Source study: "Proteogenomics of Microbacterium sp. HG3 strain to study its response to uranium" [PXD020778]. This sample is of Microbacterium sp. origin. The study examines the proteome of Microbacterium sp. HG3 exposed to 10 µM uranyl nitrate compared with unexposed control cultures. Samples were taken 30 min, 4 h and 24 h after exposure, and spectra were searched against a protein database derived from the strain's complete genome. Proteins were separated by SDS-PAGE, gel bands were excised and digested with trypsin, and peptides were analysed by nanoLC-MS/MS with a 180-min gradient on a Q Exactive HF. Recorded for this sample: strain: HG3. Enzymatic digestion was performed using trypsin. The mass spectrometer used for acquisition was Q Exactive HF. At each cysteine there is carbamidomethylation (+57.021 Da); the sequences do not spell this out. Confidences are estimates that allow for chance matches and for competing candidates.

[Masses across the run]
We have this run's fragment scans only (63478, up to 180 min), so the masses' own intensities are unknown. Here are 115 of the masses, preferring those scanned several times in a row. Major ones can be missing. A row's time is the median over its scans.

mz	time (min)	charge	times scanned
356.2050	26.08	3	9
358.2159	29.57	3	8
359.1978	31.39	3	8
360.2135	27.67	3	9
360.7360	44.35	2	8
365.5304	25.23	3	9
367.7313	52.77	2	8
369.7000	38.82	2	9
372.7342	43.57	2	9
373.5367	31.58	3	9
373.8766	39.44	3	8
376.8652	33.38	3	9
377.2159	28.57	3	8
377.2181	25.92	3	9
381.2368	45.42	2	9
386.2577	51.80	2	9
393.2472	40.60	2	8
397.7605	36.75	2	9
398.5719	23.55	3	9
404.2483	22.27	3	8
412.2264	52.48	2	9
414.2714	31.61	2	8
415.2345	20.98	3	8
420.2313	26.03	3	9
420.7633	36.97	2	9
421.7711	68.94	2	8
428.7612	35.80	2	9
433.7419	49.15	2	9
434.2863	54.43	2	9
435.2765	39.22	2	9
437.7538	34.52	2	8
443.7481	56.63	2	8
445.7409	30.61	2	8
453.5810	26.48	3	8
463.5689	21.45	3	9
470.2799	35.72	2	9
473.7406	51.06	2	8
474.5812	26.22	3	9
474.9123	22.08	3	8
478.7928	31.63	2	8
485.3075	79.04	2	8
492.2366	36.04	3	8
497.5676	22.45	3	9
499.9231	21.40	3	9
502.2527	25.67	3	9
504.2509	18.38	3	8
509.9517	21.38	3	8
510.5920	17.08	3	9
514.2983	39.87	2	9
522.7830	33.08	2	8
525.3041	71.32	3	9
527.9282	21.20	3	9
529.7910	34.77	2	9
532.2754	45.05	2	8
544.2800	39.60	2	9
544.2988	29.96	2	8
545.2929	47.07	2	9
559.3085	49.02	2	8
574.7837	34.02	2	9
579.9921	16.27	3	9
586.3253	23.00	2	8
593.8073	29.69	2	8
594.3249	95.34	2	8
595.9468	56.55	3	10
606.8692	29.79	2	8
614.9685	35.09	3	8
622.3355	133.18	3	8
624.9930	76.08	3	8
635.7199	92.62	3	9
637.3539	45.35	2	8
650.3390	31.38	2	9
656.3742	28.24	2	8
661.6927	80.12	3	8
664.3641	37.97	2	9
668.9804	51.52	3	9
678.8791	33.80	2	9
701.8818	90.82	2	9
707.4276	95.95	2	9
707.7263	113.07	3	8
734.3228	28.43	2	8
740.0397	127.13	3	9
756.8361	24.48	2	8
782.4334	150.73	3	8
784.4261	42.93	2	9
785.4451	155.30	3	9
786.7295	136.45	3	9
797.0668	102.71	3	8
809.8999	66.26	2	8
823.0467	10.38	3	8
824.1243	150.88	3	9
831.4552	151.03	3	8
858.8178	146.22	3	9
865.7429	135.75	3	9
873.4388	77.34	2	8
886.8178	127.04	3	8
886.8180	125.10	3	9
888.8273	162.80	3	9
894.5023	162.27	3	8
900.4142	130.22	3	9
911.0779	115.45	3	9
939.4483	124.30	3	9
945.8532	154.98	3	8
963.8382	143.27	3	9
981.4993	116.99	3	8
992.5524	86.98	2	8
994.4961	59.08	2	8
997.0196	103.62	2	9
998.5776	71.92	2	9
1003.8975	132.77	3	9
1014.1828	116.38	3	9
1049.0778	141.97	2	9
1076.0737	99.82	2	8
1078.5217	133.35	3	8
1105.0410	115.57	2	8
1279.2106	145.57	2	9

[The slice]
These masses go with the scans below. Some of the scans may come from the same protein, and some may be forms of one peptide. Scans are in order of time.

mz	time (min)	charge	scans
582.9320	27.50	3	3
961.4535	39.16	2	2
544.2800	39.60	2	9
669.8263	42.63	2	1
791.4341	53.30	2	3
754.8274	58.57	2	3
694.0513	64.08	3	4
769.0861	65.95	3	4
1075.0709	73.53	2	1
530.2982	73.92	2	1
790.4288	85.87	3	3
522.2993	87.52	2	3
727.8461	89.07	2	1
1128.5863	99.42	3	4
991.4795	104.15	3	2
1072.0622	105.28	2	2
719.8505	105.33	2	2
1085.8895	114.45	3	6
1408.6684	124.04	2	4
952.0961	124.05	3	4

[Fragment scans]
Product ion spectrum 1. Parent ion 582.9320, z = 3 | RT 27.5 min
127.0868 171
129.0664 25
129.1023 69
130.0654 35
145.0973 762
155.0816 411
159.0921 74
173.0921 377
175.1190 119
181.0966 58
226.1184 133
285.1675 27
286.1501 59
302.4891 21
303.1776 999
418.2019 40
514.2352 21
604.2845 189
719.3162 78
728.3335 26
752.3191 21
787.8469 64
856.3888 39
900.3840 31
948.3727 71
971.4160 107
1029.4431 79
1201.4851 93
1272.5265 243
Top hit: ATAGDNRLGGDDWDQR
Assignment confidence: almost certain, 99%
Other candidates: n/a
Explained peaks: int. AG (129.0664) | a2 (145.0973) | b2-H2O (155.0816) | immonium W (159.0921) | b2 (173.0921) | y1 (175.1190) | b3-H2O (226.1184) | y2-H2O (285.1675) | y2-NH3 (286.1501) | y2 (303.1776) | y3 (418.2019) | y4 (604.2845) | y5 (719.3162) | y13^2+ (752.3191) | y14^2+ (787.8469) | y8 (948.3727)

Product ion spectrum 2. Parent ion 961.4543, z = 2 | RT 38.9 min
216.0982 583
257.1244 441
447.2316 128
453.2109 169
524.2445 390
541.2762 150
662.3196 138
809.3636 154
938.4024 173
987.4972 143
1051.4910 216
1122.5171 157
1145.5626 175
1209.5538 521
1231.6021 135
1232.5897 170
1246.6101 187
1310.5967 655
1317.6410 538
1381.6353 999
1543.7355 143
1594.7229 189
Top hit: AANAGGVATSALEM(ox)SQNASR
Assignment confidence: almost certain, 99%
Other candidates: n/a
Explained peaks: int. SQ (216.0982) | b3 (257.1244) | y4 (447.2316) | b7-NH3 (524.2445) | b7 (541.2762) | y6 (662.3196) | y7 (809.3636) | y8 (938.4024) | y9 (1051.4910) | y10 (1122.5171) | y11-CH4SO (1145.5626) | y11 (1209.5538) | y12-CH4SO (1246.6101) | y12 (1310.5967) | y13-CH4SO (1317.6410) | y13 (1381.6353) | y16 (1594.7229)

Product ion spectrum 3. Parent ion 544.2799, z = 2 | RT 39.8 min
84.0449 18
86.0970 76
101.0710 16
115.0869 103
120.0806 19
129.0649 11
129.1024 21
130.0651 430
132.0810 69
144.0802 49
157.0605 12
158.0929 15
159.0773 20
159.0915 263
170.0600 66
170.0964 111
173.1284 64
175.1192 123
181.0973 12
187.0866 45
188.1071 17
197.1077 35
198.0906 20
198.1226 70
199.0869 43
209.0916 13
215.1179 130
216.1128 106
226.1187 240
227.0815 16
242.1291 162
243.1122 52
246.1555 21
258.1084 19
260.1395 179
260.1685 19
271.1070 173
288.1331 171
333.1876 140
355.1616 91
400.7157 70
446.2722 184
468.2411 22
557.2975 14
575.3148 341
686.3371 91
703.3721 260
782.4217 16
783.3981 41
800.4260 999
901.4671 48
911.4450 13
Top hit: WTPQEISAR
Assignment confidence: almost certain, 99%
Other candidates: n/a
Explained peaks: immonium E-H2O (84.0449) | immonium L/I (86.0970) | immonium Q (101.0710) | y1-NH3 (158.0929) | int. SA (159.0773) | immonium W (159.0915) | y1 (175.1192) | int. PQ-CO (198.1226) | int. PQ (226.1187) | y2 (246.1555) | int. QE (258.1084) | a2 (260.1395) | b2 (288.1331) | y3 (333.1876) | int. PQE (355.1616) | y7^2+ (400.7157) | y4 (446.2722) | int. PQEI (468.2411) | y5-H2O (557.2975) | y5 (575.3148) | y6 (703.3721) | y7-H2O (782.4217) | y7-NH3 (783.3981) | y7 (800.4260) | y8 (901.4671)

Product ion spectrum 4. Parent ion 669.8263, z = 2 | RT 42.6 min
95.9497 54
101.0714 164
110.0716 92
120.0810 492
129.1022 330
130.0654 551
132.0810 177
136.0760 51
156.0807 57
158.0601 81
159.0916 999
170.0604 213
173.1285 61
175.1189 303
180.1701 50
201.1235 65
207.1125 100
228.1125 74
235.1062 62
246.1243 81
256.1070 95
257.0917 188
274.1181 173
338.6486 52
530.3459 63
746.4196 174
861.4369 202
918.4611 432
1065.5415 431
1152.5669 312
Top hit: WSFGDSENKLR
Assignment confidence: almost certain, 99%
Other candidates: n/a
Explained peaks: immonium F (120.0810) | immonium W (159.0916) | y1 (175.1189) | int. SF-CO (207.1125) | int. SF (235.1062) | a2 (246.1243) | b2-H2O (256.1070) | b2 (274.1181) | y4 (530.3459) | y6 (746.4196) | y7 (861.4369) | y8 (918.4611) | y9 (1065.5415) | y10 (1152.5669)

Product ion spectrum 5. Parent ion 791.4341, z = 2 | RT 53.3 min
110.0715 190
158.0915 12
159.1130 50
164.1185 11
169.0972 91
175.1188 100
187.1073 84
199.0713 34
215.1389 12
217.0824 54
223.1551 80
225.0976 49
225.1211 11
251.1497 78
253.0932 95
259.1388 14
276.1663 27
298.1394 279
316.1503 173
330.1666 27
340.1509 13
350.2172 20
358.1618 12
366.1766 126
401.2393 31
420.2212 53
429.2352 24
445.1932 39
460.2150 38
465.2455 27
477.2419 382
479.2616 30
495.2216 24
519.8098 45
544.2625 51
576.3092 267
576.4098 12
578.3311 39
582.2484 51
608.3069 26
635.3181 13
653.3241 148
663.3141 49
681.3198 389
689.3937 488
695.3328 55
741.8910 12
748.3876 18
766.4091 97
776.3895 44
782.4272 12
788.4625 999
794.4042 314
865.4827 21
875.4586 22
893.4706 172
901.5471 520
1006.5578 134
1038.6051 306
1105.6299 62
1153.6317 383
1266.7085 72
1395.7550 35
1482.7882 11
Top hit: VSEIDHIVLVGGSTR
Assignment confidence: almost certain, 99%
Other candidates: n/a
Explained peaks: immonium H (110.0715) | y1-NH3 (158.0915) | a2 (159.1130) | b2-H2O (169.0972) | y1 (175.1188) | b2 (187.1073) | int. SE-H2O (199.0713) | int. SE (217.0824) | int. HI-CO (223.1551) | int. DH-CO (225.0976) | int. HI (251.1497) | int. DH (253.0932) | y2-NH3 (259.1388) | y2 (276.1663) | b3-H2O (298.1394) | b3 (316.1503) | int. SEI (330.1666) | int. EID-H2O (340.1509) | int. HIV (350.2172) | int. EID (358.1618) | int. IDH (366.1766) | a4 (401.2393) | y4 (420.2212) | b4 (429.2352) | int. SEID (445.1932) | y5-NH3 (460.2150) | int. DHIV (465.2455) | y5 (477.2419) | int. IDHI (479.2616) | int. EIDH (495.2216) | y10^2+ (519.8098) | b5 (544.2625) | y6 (576.3092) | a6 (653.3241) | b6-H2O (663.3141) | b6 (681.3198) | y7 (689.3937) | a7 (766.4091) | b7-H2O (776.3895) | prec-H2O^2+ (782.4272) | y8 (788.4625) | b7 (794.4042) | a8 (865.4827) | b8-H2O (875.4586) | b8 (893.4706) | y9 (901.5471) | b9 (1006.5578) | y10 (1038.6051) | b10 (1105.6299) | y11 (1153.6317) | y12 (1266.7085) | y13 (1395.7550) | y14 (1482.7882)

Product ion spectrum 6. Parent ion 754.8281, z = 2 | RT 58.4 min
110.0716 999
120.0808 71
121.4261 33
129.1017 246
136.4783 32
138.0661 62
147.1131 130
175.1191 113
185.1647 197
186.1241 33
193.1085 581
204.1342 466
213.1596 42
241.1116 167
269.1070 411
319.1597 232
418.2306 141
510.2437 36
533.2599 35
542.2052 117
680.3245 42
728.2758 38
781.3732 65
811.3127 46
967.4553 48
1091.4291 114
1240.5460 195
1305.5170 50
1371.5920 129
Top hit: HMGTDWTFDVDGK
Assignment confidence: almost certain, 99%
Other candidates: n/a
Explained peaks: immonium H (110.0716) | immonium F (120.0808) | y1-H2O (129.1017) | y1 (147.1131) | y2-H2O (186.1241) | y2 (204.1342) | a2 (241.1116) | b2 (269.1070) | y3 (319.1597) | y4 (418.2306) | y5 (533.2599) | b5 (542.2052) | y6 (680.3245) | b6 (728.2758) | y7 (781.3732) | b7-H2O (811.3127) | y8 (967.4553) | b9 (1091.4291) | y11 (1240.5460) | b11 (1305.5170) | y12 (1371.5920)

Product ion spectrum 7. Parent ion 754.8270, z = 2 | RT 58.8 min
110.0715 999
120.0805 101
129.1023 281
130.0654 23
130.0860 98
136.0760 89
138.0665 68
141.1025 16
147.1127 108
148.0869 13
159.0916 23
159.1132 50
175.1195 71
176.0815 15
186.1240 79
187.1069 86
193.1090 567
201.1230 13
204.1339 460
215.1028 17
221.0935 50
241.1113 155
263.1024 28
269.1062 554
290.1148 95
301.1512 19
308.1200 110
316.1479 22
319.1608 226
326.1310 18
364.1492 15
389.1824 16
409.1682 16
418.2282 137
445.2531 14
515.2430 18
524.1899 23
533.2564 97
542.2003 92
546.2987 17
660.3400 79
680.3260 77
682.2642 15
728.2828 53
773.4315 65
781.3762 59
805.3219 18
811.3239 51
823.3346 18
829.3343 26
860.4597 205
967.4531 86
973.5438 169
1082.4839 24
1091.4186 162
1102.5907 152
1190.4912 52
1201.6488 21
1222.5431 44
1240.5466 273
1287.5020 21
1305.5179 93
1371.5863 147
The same precursor as scan 6 and at about the same time. The peaks in common include scan 6's y3, y4, y5, y6, y7, y8, y11 and y12.
Top hit: HMGTDWTFDVDGK
Assignment confidence: almost certain, 99%
Other candidates: n/a
Explained peaks: immonium H (110.0715) | immonium F (120.0805) | y1-H2O (129.1023) | y1-NH3 (130.0860) | y1 (147.1127) | immonium W (159.0916) | y2-H2O (186.1240) | y2-NH3 (187.1069) | y2 (204.1339) | int. DV (215.1028) | a2 (241.1113) | int. FD (263.1024) | b2 (269.1062) | int. MGT (290.1148) | y3-H2O (301.1512) | b3-H2O (308.1200) | y3 (319.1608) | b3 (326.1310) | int. TFD (364.1492) | b4-H2O (409.1682) | y4 (418.2282) | y5-H2O (515.2430) | b5-H2O (524.1899) | y5 (533.2564) | b5 (542.2003) | y6 (680.3260) | b6 (728.2828) | y7 (781.3762) | b7-H2O (811.3239) | b7 (829.3343) | y8 (967.4531) | y9 (1082.4839) | b9 (1091.4186) | b10 (1190.4912) | y11-H2O (1222.5431) | y11 (1240.5466) | b11-H2O (1287.5020) | b11 (1305.5179) | y12 (1371.5863)
Probable second peptide in the scan: GYSVELSLNTAAQR, 2+, precursor 754.89. Ions: y1 (175.1195) | b2 (221.0935) | y4 (445.2531) | y5 (546.2987) | y6 (660.3400) | y8 (860.4597) | y9 (973.5438) | y10 (1102.5907) | y11 (1201.6488)

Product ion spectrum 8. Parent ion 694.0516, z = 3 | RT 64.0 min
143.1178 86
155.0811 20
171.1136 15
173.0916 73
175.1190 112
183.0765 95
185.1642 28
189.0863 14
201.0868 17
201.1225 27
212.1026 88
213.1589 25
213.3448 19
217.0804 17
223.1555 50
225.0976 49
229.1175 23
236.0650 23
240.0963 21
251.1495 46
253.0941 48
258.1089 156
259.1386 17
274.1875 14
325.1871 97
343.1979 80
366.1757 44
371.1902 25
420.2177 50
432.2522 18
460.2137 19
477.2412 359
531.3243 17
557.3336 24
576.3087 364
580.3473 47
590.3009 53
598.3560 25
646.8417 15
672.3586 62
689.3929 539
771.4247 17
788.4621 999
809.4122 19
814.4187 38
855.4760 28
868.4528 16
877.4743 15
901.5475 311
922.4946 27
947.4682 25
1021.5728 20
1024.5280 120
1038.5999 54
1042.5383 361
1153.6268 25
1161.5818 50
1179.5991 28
Compared with scan 5, this peptide measures about 498.28 Da heavier. Recurring here: that scan's y4, y5, y6, y7, y8, y9, y10 and y11. Moved by the same mass: scan 5's b3 to 814.4187 (b8 here), b5 to 1042.5383 (b10 here), b6 to 1179.5991 (b11 here).
Top hit: EAGIKVSEIDHIVLVGGSTR
Assignment confidence: almost certain, 99%
Other candidates: n/a
Explained peaks: int. GI-CO (143.1178) | int. GI (171.1136) | a2 (173.0916) | y1 (175.1190) | b2-H2O (183.0765) | int. IV-CO (185.1642) | int. ST (189.0863) | b2 (201.0868) | int. ID-CO (201.1225) | int. IV (213.1589) | int. SE (217.0804) | int. HI-CO (223.1555) | int. DH-CO (225.0976) | int. ID (229.1175) | b3-H2O (240.0963) | int. HI (251.1495) | int. DH (253.0941) | b3 (258.1089) | y2-NH3 (259.1386) | b7^2+ (343.1979) | int. IDH (366.1757) | b4 (371.1902) | y4 (420.2177) | y5-NH3 (460.2137) | y5 (477.2412) | y6 (576.3087) | b6-H2O (580.3473) | b11^2+ (590.3009) | b6 (598.3560) | b12^2+ (646.8417) | y7-NH3 (672.3586) | y7 (689.3929) | y8-NH3 (771.4247) | y8 (788.4621) | b8 (814.4187) | y16^2+ (855.4760) | y9 (901.5475) | y10-NH3 (1021.5728) | b10-H2O (1024.5280) | y10 (1038.5999) | b10 (1042.5383) | y11 (1153.6268) | b11-H2O (1161.5818) | b11 (1179.5991)

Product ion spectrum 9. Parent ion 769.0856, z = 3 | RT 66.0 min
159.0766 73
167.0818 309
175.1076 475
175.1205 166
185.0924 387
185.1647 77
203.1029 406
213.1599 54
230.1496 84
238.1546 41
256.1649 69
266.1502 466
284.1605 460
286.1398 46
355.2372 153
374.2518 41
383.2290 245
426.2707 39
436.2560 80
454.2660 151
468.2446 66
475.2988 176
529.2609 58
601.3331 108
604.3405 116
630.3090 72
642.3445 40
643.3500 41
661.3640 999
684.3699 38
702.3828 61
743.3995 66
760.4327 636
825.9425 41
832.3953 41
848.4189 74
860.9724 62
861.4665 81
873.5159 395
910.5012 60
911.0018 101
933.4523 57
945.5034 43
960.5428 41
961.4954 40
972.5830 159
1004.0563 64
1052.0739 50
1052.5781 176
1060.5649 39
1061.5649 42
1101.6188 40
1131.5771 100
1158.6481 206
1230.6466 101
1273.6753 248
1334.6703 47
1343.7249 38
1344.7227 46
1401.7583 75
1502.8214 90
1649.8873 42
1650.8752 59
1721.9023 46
Top hit: TTPSVVAFTKDGEVLVGETAKR
Assignment confidence: almost certain, 99%
Other candidates: n/a
Explained peaks: a2 (175.1076) | y1 (175.1205) | b2-H2O (185.0924) | int. VL-CO (185.1647) | b2 (203.1029) | int. VL (213.1599) | int. TK (230.1496) | y4^2+ (238.1546) | int. PSV-H2O (266.1502) | int. PSV (284.1605) | int. TPS (286.1398) | y3 (374.2518) | int. PSVV (383.2290) | int. PSVVA (454.2660) | b5-H2O (468.2446) | y4 (475.2988) | int. PSVVAF (601.3331) | y5 (604.3405) | y6-H2O (643.3500) | y6 (661.3640) | y7-NH3 (743.3995) | y7 (760.4327) | y16^2+ (860.9724) | y16^2+ M+1 (861.4665) | y8 (873.5159) | y17^2+ (910.5012) | y17^2+ M+1 (911.0018) | y9 (972.5830) | y20^2+ (1052.0739) | y10 (1101.6188) | y11 (1158.6481) | y12 (1273.6753) | y13 (1401.7583) | y14 (1502.8214) | y15 (1649.8873)

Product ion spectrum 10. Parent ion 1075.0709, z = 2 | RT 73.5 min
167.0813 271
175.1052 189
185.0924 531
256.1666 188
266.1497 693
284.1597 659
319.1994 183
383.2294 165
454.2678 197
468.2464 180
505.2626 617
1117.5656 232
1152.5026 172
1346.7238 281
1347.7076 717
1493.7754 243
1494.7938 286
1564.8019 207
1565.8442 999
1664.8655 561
Compared with scan 9, this peptide measures about 156.11 Da lighter. Shifted by that mass: scan 9's y4 to 319.1994 (y3 here), y6 to 505.2626 (y5 here), y12 to 1117.5656 (y11 here), y14 to 1346.7238 (y13 here), y15 to 1493.7754 (y14 here).
Top hit: TTPSVVAFTKDGEVLVGETAK
Assignment confidence: highly likely, 90%
Other candidates: n/a
Explained peaks: a2 (175.1052) | b2-H2O (185.0924) | int. PSV-H2O (266.1497) | int. PSV (284.1597) | y3 (319.1994) | int. PSVV (383.2294) | int. PSVVA (454.2678) | b5-H2O (468.2464) | y5 (505.2626) | y11 (1117.5656) | y13 (1346.7238) | y14 (1493.7754) | y15 (1564.8019)

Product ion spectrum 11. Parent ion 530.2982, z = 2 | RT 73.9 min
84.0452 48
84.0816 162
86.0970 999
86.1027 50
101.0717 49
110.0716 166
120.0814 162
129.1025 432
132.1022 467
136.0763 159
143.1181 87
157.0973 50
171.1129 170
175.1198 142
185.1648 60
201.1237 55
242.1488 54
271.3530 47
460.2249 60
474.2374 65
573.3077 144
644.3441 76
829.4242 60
Top hit: VAAAM(ox)LAQGVI
Assignment confidence: almost certain, 99%
Other candidates: n/a
Explained peaks: immonium Q-NH3 (84.0452) | immonium L/I (86.0970) | immonium Q (101.0717) | int. GV-CO (129.1025) | y1 (132.1022) | a2 (143.1181) | int. GV (157.0973) | b2 (171.1129) | b3 (242.1488) | b5 (460.2249) | b6 (573.3077) | b7 (644.3441) | b9 (829.4242)

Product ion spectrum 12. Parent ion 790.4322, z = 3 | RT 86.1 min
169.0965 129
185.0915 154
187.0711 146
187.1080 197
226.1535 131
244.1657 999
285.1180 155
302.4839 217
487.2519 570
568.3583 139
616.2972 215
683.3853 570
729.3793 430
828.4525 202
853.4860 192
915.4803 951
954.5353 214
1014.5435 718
Top hit: ARAVGIDLGTTNSVVSVLEGGEPK
Assignment confidence: highly likely, 90%
Other candidates: n/a
Explained peaks: int. EG (187.0711) | y3^2+ (187.1080) | y2-H2O (226.1535) | y2 (244.1657) | y5 (487.2519) | b6 (568.3583) | y6 (616.2972) | b7 (683.3853) | y7 (729.3793) | y8 (828.4525) | b9 (853.4860) | y9 (915.4803) | b10 (954.5353) | y10 (1014.5435)

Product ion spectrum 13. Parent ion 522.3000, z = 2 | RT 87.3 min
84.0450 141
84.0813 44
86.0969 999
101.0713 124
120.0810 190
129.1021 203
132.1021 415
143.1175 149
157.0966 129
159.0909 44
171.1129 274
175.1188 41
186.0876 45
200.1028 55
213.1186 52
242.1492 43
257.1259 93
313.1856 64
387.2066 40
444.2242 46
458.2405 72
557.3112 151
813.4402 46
Against scan 11, the neutral mass is about 16.00 Da lighter. Shared peaks include that scan's b2, b3 and y1. Moved by the same mass: scan 11's b5 to 444.2242, b6 to 557.3112, b9 to 813.4402.
Top hit: VAAAMLAQGVI
Assignment confidence: almost certain, 99%
Other candidates: n/a
Explained peaks: immonium Q-NH3 (84.0450) | immonium L/I (86.0969) | immonium Q (101.0713) | int. GV-CO (129.1021) | y1 (132.1021) | a2 (143.1175) | int. GV (157.0966) | b2 (171.1129) | int. QG (186.0876) | int. AQ (200.1028) | b3 (242.1492) | int. AQG (257.1259) | b4 (313.1856) | int. AAML (387.2066) | b5 (444.2242) | b6 (557.3112) | b9 (813.4402)

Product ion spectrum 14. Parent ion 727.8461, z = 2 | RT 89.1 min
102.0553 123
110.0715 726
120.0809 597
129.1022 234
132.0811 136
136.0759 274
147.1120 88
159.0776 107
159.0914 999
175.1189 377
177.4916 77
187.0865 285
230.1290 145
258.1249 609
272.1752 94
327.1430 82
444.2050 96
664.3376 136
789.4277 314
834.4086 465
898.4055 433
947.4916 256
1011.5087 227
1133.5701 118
Top hit: AWWLSM(ox)GEGFVR
Assignment confidence: highly likely, 90%
Other candidates: n/a
Explained peaks: immonium E (102.0553) | immonium F (120.0809) | immonium W (159.0914) | y1 (175.1189) | a2 (230.1290) | b2 (258.1249) | b3 (444.2050) | y6 (664.3376) | y8-CH4SO (834.4086) | y8 (898.4055) | y9-CH4SO (947.4916) | y9 (1011.5087) | y10-CH4SO (1133.5701)

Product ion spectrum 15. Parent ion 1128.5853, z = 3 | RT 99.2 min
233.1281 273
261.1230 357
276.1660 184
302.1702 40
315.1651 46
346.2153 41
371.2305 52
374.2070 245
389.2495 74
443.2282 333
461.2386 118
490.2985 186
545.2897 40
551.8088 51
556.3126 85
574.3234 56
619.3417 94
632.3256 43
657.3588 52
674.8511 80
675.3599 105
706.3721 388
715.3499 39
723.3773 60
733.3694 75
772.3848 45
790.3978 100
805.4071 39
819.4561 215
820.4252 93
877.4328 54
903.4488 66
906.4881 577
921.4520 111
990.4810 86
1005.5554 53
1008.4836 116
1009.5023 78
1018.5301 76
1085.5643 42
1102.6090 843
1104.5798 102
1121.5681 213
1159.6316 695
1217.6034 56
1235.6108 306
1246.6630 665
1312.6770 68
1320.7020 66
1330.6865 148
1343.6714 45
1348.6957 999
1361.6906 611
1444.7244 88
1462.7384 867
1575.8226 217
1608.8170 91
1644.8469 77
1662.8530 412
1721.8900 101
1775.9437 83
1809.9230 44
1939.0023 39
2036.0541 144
Top hit: KELSSSTSTSINLPYLSLTDSGPVSLSETLTR
Assignment confidence: about even, 50%
Other candidates: KELSSSTSTSINLPYLSLTDSGPVSLSETITR (about even, 50%)
Leucine and isoleucine cannot be told apart here.
Explained peaks for the first candidate: int. PY-CO (233.1281) | int. PY (261.1230) | y2 (276.1660) | int. TSI (302.1702) | int. SIN (315.1651) | b3 (371.2305) | int. LPY (374.2070) | y3 (389.2495) | int. PYLS (461.2386) | y4 (490.2985) | b5 (545.2897) | y10^2+ (551.8088) | int. PYLSL (574.3234) | y5 (619.3417) | b6 (632.3256) | b13^2+ (674.8511) | y6 (706.3721) | b14^2+ (723.3773) | b7 (733.3694) | y7 (819.4561) | b9-H2O (903.4488) | y8 (906.4881) | b9 (921.4520) | b10-H2O (990.4810) | y9 (1005.5554) | b10 (1008.4836) | y19^2+ (1018.5301) | y10 (1102.6090) | b11 (1121.5681) | y11 (1159.6316) | b12-H2O (1217.6034) | b12 (1235.6108) | y12 (1246.6630) | a13 (1320.7020) | b13-H2O (1330.6865) | y13-H2O (1343.6714) | b13 (1348.6957) | y13 (1361.6906) | y14-H2O (1444.7244) | y14 (1462.7384) | y15 (1575.8226) | b15 (1608.8170) | y16-H2O (1644.8469) | y16 (1662.8530) | b16 (1721.8900) | y17 (1775.9437) | y18 (1939.0023) | y19 (2036.0541)

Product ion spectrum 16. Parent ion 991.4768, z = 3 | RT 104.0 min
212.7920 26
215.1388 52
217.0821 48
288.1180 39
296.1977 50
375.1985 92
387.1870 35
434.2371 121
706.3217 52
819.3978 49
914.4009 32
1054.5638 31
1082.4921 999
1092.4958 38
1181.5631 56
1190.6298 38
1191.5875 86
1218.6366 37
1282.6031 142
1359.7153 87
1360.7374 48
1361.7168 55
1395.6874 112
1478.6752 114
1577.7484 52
Top hit: RDAEAYLGDTVTDAVITVPAYFNDAER
Assignment confidence: highly likely, 90%
Other candidates: n/a
Explained peaks: int. IT (215.1388) | int. DT (217.0821) | int. TDA (288.1180) | y3 (375.1985) | int. LGDT (387.1870) | b6 (706.3217) | b7 (819.3978) | y7 (914.4009) | y9 (1082.4921) | b10 (1092.4958) | y10 (1181.5631) | y11 (1282.6031) | y12 (1395.6874) | b14 (1478.6752) | b15 (1577.7484)

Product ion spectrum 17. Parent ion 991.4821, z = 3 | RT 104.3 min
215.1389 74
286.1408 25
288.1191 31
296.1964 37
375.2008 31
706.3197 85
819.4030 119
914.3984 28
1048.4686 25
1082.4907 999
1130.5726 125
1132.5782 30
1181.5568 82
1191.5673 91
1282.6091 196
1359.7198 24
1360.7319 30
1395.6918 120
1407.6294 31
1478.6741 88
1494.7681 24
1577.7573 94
Same precursor as scan 16 and at about the same time. The peaks in common include scan 16's b14, b15, y3, y7, y9, y10, y11 and y12.
Top hit: RDAEAYLGDTVTDAVITVPAYFNDAER
Assignment confidence: highly likely, 90%
Other candidates: n/a
Explained peaks: int. IT (215.1389) | int. LGD (286.1408) | int. TDA (288.1191) | y3 (375.2008) | b6 (706.3197) | b7 (819.4030) | y7 (914.3984) | y9 (1082.4907) | y10 (1181.5568) | b11 (1191.5673) | y11 (1282.6091) | y12 (1395.6918) | b13 (1407.6294) | b14 (1478.6741) | y13 (1494.7681) | b15 (1577.7573)

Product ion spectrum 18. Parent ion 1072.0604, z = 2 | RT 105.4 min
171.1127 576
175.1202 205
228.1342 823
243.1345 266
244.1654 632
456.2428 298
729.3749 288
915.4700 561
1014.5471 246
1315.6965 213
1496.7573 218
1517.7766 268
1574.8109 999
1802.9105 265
Compared with scan 12, the neutral mass is about 226.17 Da lighter. Recurring here: scan 12's y2, y7, y9 and y10.
Top hit: AVGIDLGTTN(deam)SVVSVLEGGEPK
Assignment confidence: highly likely, 90%
Other candidates: n/a
Explained peaks: b2 (171.1127) | b3 (228.1342) | int. LE (243.1345) | y2 (244.1654) | b5 (456.2428) | y7 (729.3749) | y9 (915.4700) | y10 (1014.5471) | b14 (1315.6965) | y15 (1517.7766) | y16 (1574.8109) | y18 (1802.9105)

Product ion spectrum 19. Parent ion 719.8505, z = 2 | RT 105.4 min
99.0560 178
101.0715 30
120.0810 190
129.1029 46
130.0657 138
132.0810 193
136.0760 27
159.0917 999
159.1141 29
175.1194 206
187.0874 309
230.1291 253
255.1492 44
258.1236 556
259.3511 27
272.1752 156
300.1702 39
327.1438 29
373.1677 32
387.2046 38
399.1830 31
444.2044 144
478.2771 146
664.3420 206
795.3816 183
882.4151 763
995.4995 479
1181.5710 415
Relative to scan 14, the neutral mass is about 15.99 Da lighter. Recurring here: that scan's b2, b3, y1 and y6. Shifted by that mass: scan 14's y8 to 882.4151, y9 to 995.4995.
Top hit: AWWLSMGEGFVR
Assignment confidence: almost certain, 99%
Other candidates: n/a
Explained peaks: immonium F (120.0810) | immonium W (159.0917) | y1 (175.1194) | a2 (230.1291) | b2 (258.1236) | int. WL-CO (272.1752) | int. WL (300.1702) | int. WW (373.1677) | int. WLS (387.2046) | b3 (444.2044) | y4 (478.2771) | y6 (664.3420) | y7 (795.3816) | y8 (882.4151) | y9 (995.4995) | y10 (1181.5710)

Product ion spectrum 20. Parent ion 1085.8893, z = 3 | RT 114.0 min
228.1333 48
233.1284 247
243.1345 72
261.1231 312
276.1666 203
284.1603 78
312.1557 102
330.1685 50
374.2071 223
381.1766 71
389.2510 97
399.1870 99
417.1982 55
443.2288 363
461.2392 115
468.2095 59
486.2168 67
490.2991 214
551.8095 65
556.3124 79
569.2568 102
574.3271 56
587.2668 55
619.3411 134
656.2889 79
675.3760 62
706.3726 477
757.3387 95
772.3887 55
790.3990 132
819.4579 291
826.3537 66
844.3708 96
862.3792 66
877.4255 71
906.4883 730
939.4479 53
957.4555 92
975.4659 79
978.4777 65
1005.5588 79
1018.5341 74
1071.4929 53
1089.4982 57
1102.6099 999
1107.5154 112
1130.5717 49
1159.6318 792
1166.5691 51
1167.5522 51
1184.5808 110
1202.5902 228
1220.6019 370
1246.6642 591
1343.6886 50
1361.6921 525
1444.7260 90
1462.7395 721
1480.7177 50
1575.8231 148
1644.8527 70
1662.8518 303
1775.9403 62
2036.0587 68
Top hit: ELSSSTSTSINLPYLSLTDSGPVSLSETLTR
Assignment confidence: about even, 50%
Other candidates: ELSSSTSTSINLPYLSLTDSGPVSLSETITR (about even, 50%)
Leucine and isoleucine cannot be told apart here.
Explained peaks for the first candidate: int. IN (228.1333) | int. PY-CO (233.1284) | b2 (243.1345) | int. PY (261.1231) | y2 (276.1666) | int. PVS (284.1603) | b3-H2O (312.1557) | b3 (330.1685) | int. LPY (374.2071) | y3 (389.2510) | b4-H2O (399.1870) | b4 (417.1982) | int. PYLS (461.2392) | b5-H2O (486.2168) | y4 (490.2991) | y10^2+ (551.8095) | int. PYLSL (574.3271) | b6-H2O (587.2668) | y5 (619.3411) | int. PYLSLT (675.3760) | y6 (706.3726) | y7 (819.4579) | b9-H2O (862.3792) | y8 (906.4883) | b10-H2O (975.4659) | y9 (1005.5588) | y19^2+ (1018.5341) | b11-H2O (1089.4982) | y10 (1102.6099) | b11 (1107.5154) | y11 (1159.6318) | b12-H2O (1202.5902) | b12 (1220.6019) | y12 (1246.6642) | y13-H2O (1343.6886) | y13 (1361.6921) | y14-H2O (1444.7260) | y14 (1462.7395) | b14 (1480.7177) | y15 (1575.8231) | y16-H2O (1644.8527) | y16 (1662.8518) | y17 (1775.9403) | y19 (2036.0587)

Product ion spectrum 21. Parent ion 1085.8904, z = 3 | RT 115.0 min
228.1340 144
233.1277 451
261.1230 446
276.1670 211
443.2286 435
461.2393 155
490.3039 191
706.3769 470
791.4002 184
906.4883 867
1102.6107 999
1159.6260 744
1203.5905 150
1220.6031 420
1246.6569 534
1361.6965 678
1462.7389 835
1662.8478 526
Top hit: ELSSSTSTSINLPYLSLTDSGPVSLSETLTR
Assignment confidence: about even, 45%
Other candidates: ELSSSTSTSINLPYLSLTDSGPVSLSETITR (about even, 45%)
Leucine and isoleucine cannot be told apart here.
Explained peaks for the first candidate: int. IN (228.1340) | int. PY-CO (233.1277) | int. PY (261.1230) | y2 (276.1670) | int. PYLS (461.2393) | y4 (490.3039) | y6 (706.3769) | y8 (906.4883) | y10 (1102.6107) | y11 (1159.6260) | b12-NH3 (1203.5905) | b12 (1220.6031) | y12 (1246.6569) | y13 (1361.6965) | y14 (1462.7389) | y16 (1662.8478)

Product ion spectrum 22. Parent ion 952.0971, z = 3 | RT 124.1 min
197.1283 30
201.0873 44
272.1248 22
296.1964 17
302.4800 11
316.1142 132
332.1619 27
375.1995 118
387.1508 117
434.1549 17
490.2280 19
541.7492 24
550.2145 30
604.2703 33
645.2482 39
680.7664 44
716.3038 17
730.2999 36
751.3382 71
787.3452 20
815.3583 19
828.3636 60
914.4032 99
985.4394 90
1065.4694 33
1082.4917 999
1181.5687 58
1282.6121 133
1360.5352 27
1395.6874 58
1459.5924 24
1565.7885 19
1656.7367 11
Relative to scan 16, this peptide measures about 118.14 Da lighter. Shared peaks include scan 16's y3, y7, y9, y10, y11 and y12. Moved by the same mass: scan 16's b14 to 1360.5352 (b13 here), b15 to 1459.5924 (b14 here).
Top hit: DAEAYLGDTVTDAVITVPAYFNDAER with a calcium ion in place of two protons (+37.947 Da); the site is not settled
Assignment confidence: highly likely, 90%
Other candidates: n/a
Explained peaks: int. VP (197.1283) | int. AE (201.0873) | int. AEA (272.1248) | b3 (316.1142) | int. PAY (332.1619) | y3 (375.1995) | b4 (387.1508) | y4 (490.2280) | y9^2+ (541.7492) | b5 (550.2145) | y5 (604.2703) | y6 (751.3382) | y7 (914.4032) | y8 (985.4394) | y9-NH3 (1065.4694) | y9 (1082.4917) | y10 (1181.5687) | y11 (1282.6121) | b13 (1360.5352) | y12 (1395.6874) | b14 (1459.5924) | y14 (1565.7885)

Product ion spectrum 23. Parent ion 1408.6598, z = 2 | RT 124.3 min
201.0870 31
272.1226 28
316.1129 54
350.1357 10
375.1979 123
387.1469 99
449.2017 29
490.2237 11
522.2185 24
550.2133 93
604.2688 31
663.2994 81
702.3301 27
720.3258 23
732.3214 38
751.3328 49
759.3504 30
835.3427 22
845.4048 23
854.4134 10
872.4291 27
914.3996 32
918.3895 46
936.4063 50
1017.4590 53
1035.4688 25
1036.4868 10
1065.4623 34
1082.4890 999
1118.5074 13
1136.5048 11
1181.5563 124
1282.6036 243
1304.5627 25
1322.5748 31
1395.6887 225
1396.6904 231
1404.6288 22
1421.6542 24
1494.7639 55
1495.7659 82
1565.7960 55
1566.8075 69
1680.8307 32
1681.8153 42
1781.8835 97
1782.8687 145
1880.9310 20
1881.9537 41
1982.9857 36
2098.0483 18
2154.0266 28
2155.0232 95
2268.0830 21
Against scan 22, this peptide measures about 37.96 Da lighter. Shared peaks include scan 22's y5, y6, y7, y9, y10, y11, y12 and y14. Shifted by that mass: scan 22's b13 to 1322.5748, b14 to 1421.6542.
Top hit: DAEAYLGDTVTDAVITVPAYFNDAER
Assignment confidence: highly likely, 90%
Other candidates: n/a
Explained peaks: int. AE (201.0870) | int. AEA (272.1226) | b3 (316.1129) | y3 (375.1979) | b4 (387.1469) | int. YLGD (449.2017) | y4 (490.2237) | a5 (522.2185) | b5 (550.2133) | y5 (604.2688) | b6 (663.2994) | b7 (720.3258) | y6 (751.3328) | b8 (835.3427) | y7 (914.3996) | b9-H2O (918.3895) | b9 (936.4063) | b10-H2O (1017.4590) | b10 (1035.4688) | y9-NH3 (1065.4623) | y9 (1082.4890) | b11-H2O (1118.5074) | b11 (1136.5048) | y10 (1181.5563) | y11 (1282.6036) | b13-H2O (1304.5627) | b13 (1322.5748) | y12 (1395.6887) | y12 M+1 (1396.6904) | b14 (1421.6542) | y13 (1494.7639) | y13 M+1 (1495.7659) | y14 (1565.7960) | y14 M+1 (1566.8075) | y15 (1680.8307) | y16 (1781.8835) | y17 (1880.9310) | y20 (2154.0266)

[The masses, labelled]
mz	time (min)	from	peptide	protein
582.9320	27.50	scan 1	ATAGDNRLGGDDWDQR	a variant or close relative of Chaperone protein DnaK (A0A4Y4B644)
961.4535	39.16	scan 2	AANAGGVATSALEM(ox)SQNASR	gdhA
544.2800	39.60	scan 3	WTPQEISAR	Chaperone protein DnaK (A0A4Y4B644)
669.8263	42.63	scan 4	WSFGDSENKLR	gdhA
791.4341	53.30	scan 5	VSEIDHIVLVGGSTR	Chaperone protein DnaK (A0A4Y4B644)
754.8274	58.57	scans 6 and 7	HMGTDWTFDVDGK	Chaperone protein DnaK (A0A4Y4B644)
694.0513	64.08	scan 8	EAGIKVSEIDHIVLVGGSTR	Chaperone protein DnaK (A0A4Y4B644)
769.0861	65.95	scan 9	TTPSVVAFTKDGEVLVGETAKR	Chaperone protein DnaK (A0A4Y4B644)
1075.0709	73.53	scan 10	TTPSVVAFTKDGEVLVGETAK	Chaperone protein DnaK (A0A4Y4B644)
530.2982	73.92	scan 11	VAAAM(ox)LAQGVI	gdhA
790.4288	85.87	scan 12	ARAVGIDLGTTNSVVSVLEGGEPK	Chaperone protein DnaK (A0A4Y4B644)
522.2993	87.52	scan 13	VAAAMLAQGVI	gdhA
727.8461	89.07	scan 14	AWWLSM(ox)GEGFVR	-
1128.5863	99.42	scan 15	KELSSSTSTSINLPYLSLTDSGPVSLSETLTR (I or L uncertain)	a variant or close relative of Chaperone protein DnaK (A0A4Y4B644)
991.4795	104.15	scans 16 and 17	RDAEAYLGDTVTDAVITVPAYFNDAER	Chaperone protein DnaK (A0A4Y4B644)
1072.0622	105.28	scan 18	AVGIDLGTTN(deam)SVVSVLEGGEPK	Chaperone protein DnaK (A0A4Y4B644)
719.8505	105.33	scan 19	AWWLSMGEGFVR	-
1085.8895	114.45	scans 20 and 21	ELSSSTSTSINLPYLSLTDSGPVSLSETLTR (I or L uncertain)	a variant or close relative of Chaperone protein DnaK (A0A4Y4B644)
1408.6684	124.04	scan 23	DAEAYLGDTVTDAVITVPAYFNDAER	Chaperone protein DnaK (A0A4Y4B644)
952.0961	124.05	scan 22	DAEAYLGDTVTDAVITVPAYFNDAER with a calcium ion in place of two protons (+37.947 Da); the site is not settled	Chaperone protein DnaK (A0A4Y4B644)

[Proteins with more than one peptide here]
- Scans 1, 3, 5, 6, 7, 8, 9, 10, 12, 15, 16, 17, 18, 20, 21, 22 and 23: 13 peptides of Chaperone protein DnaK (dnaK_2, A0A4Y4B644, Microbacterium maritypicum) or of its close relatives.
- Scans 2, 4, 11 and 13: 3 peptides of NADP-specific glutamate dehydrogenase (gdhA, A0ACD4B3I3, Microbacterium maritypicum). These scans cover residues 379-398, 401-411 and 446-456 of its 456 residues.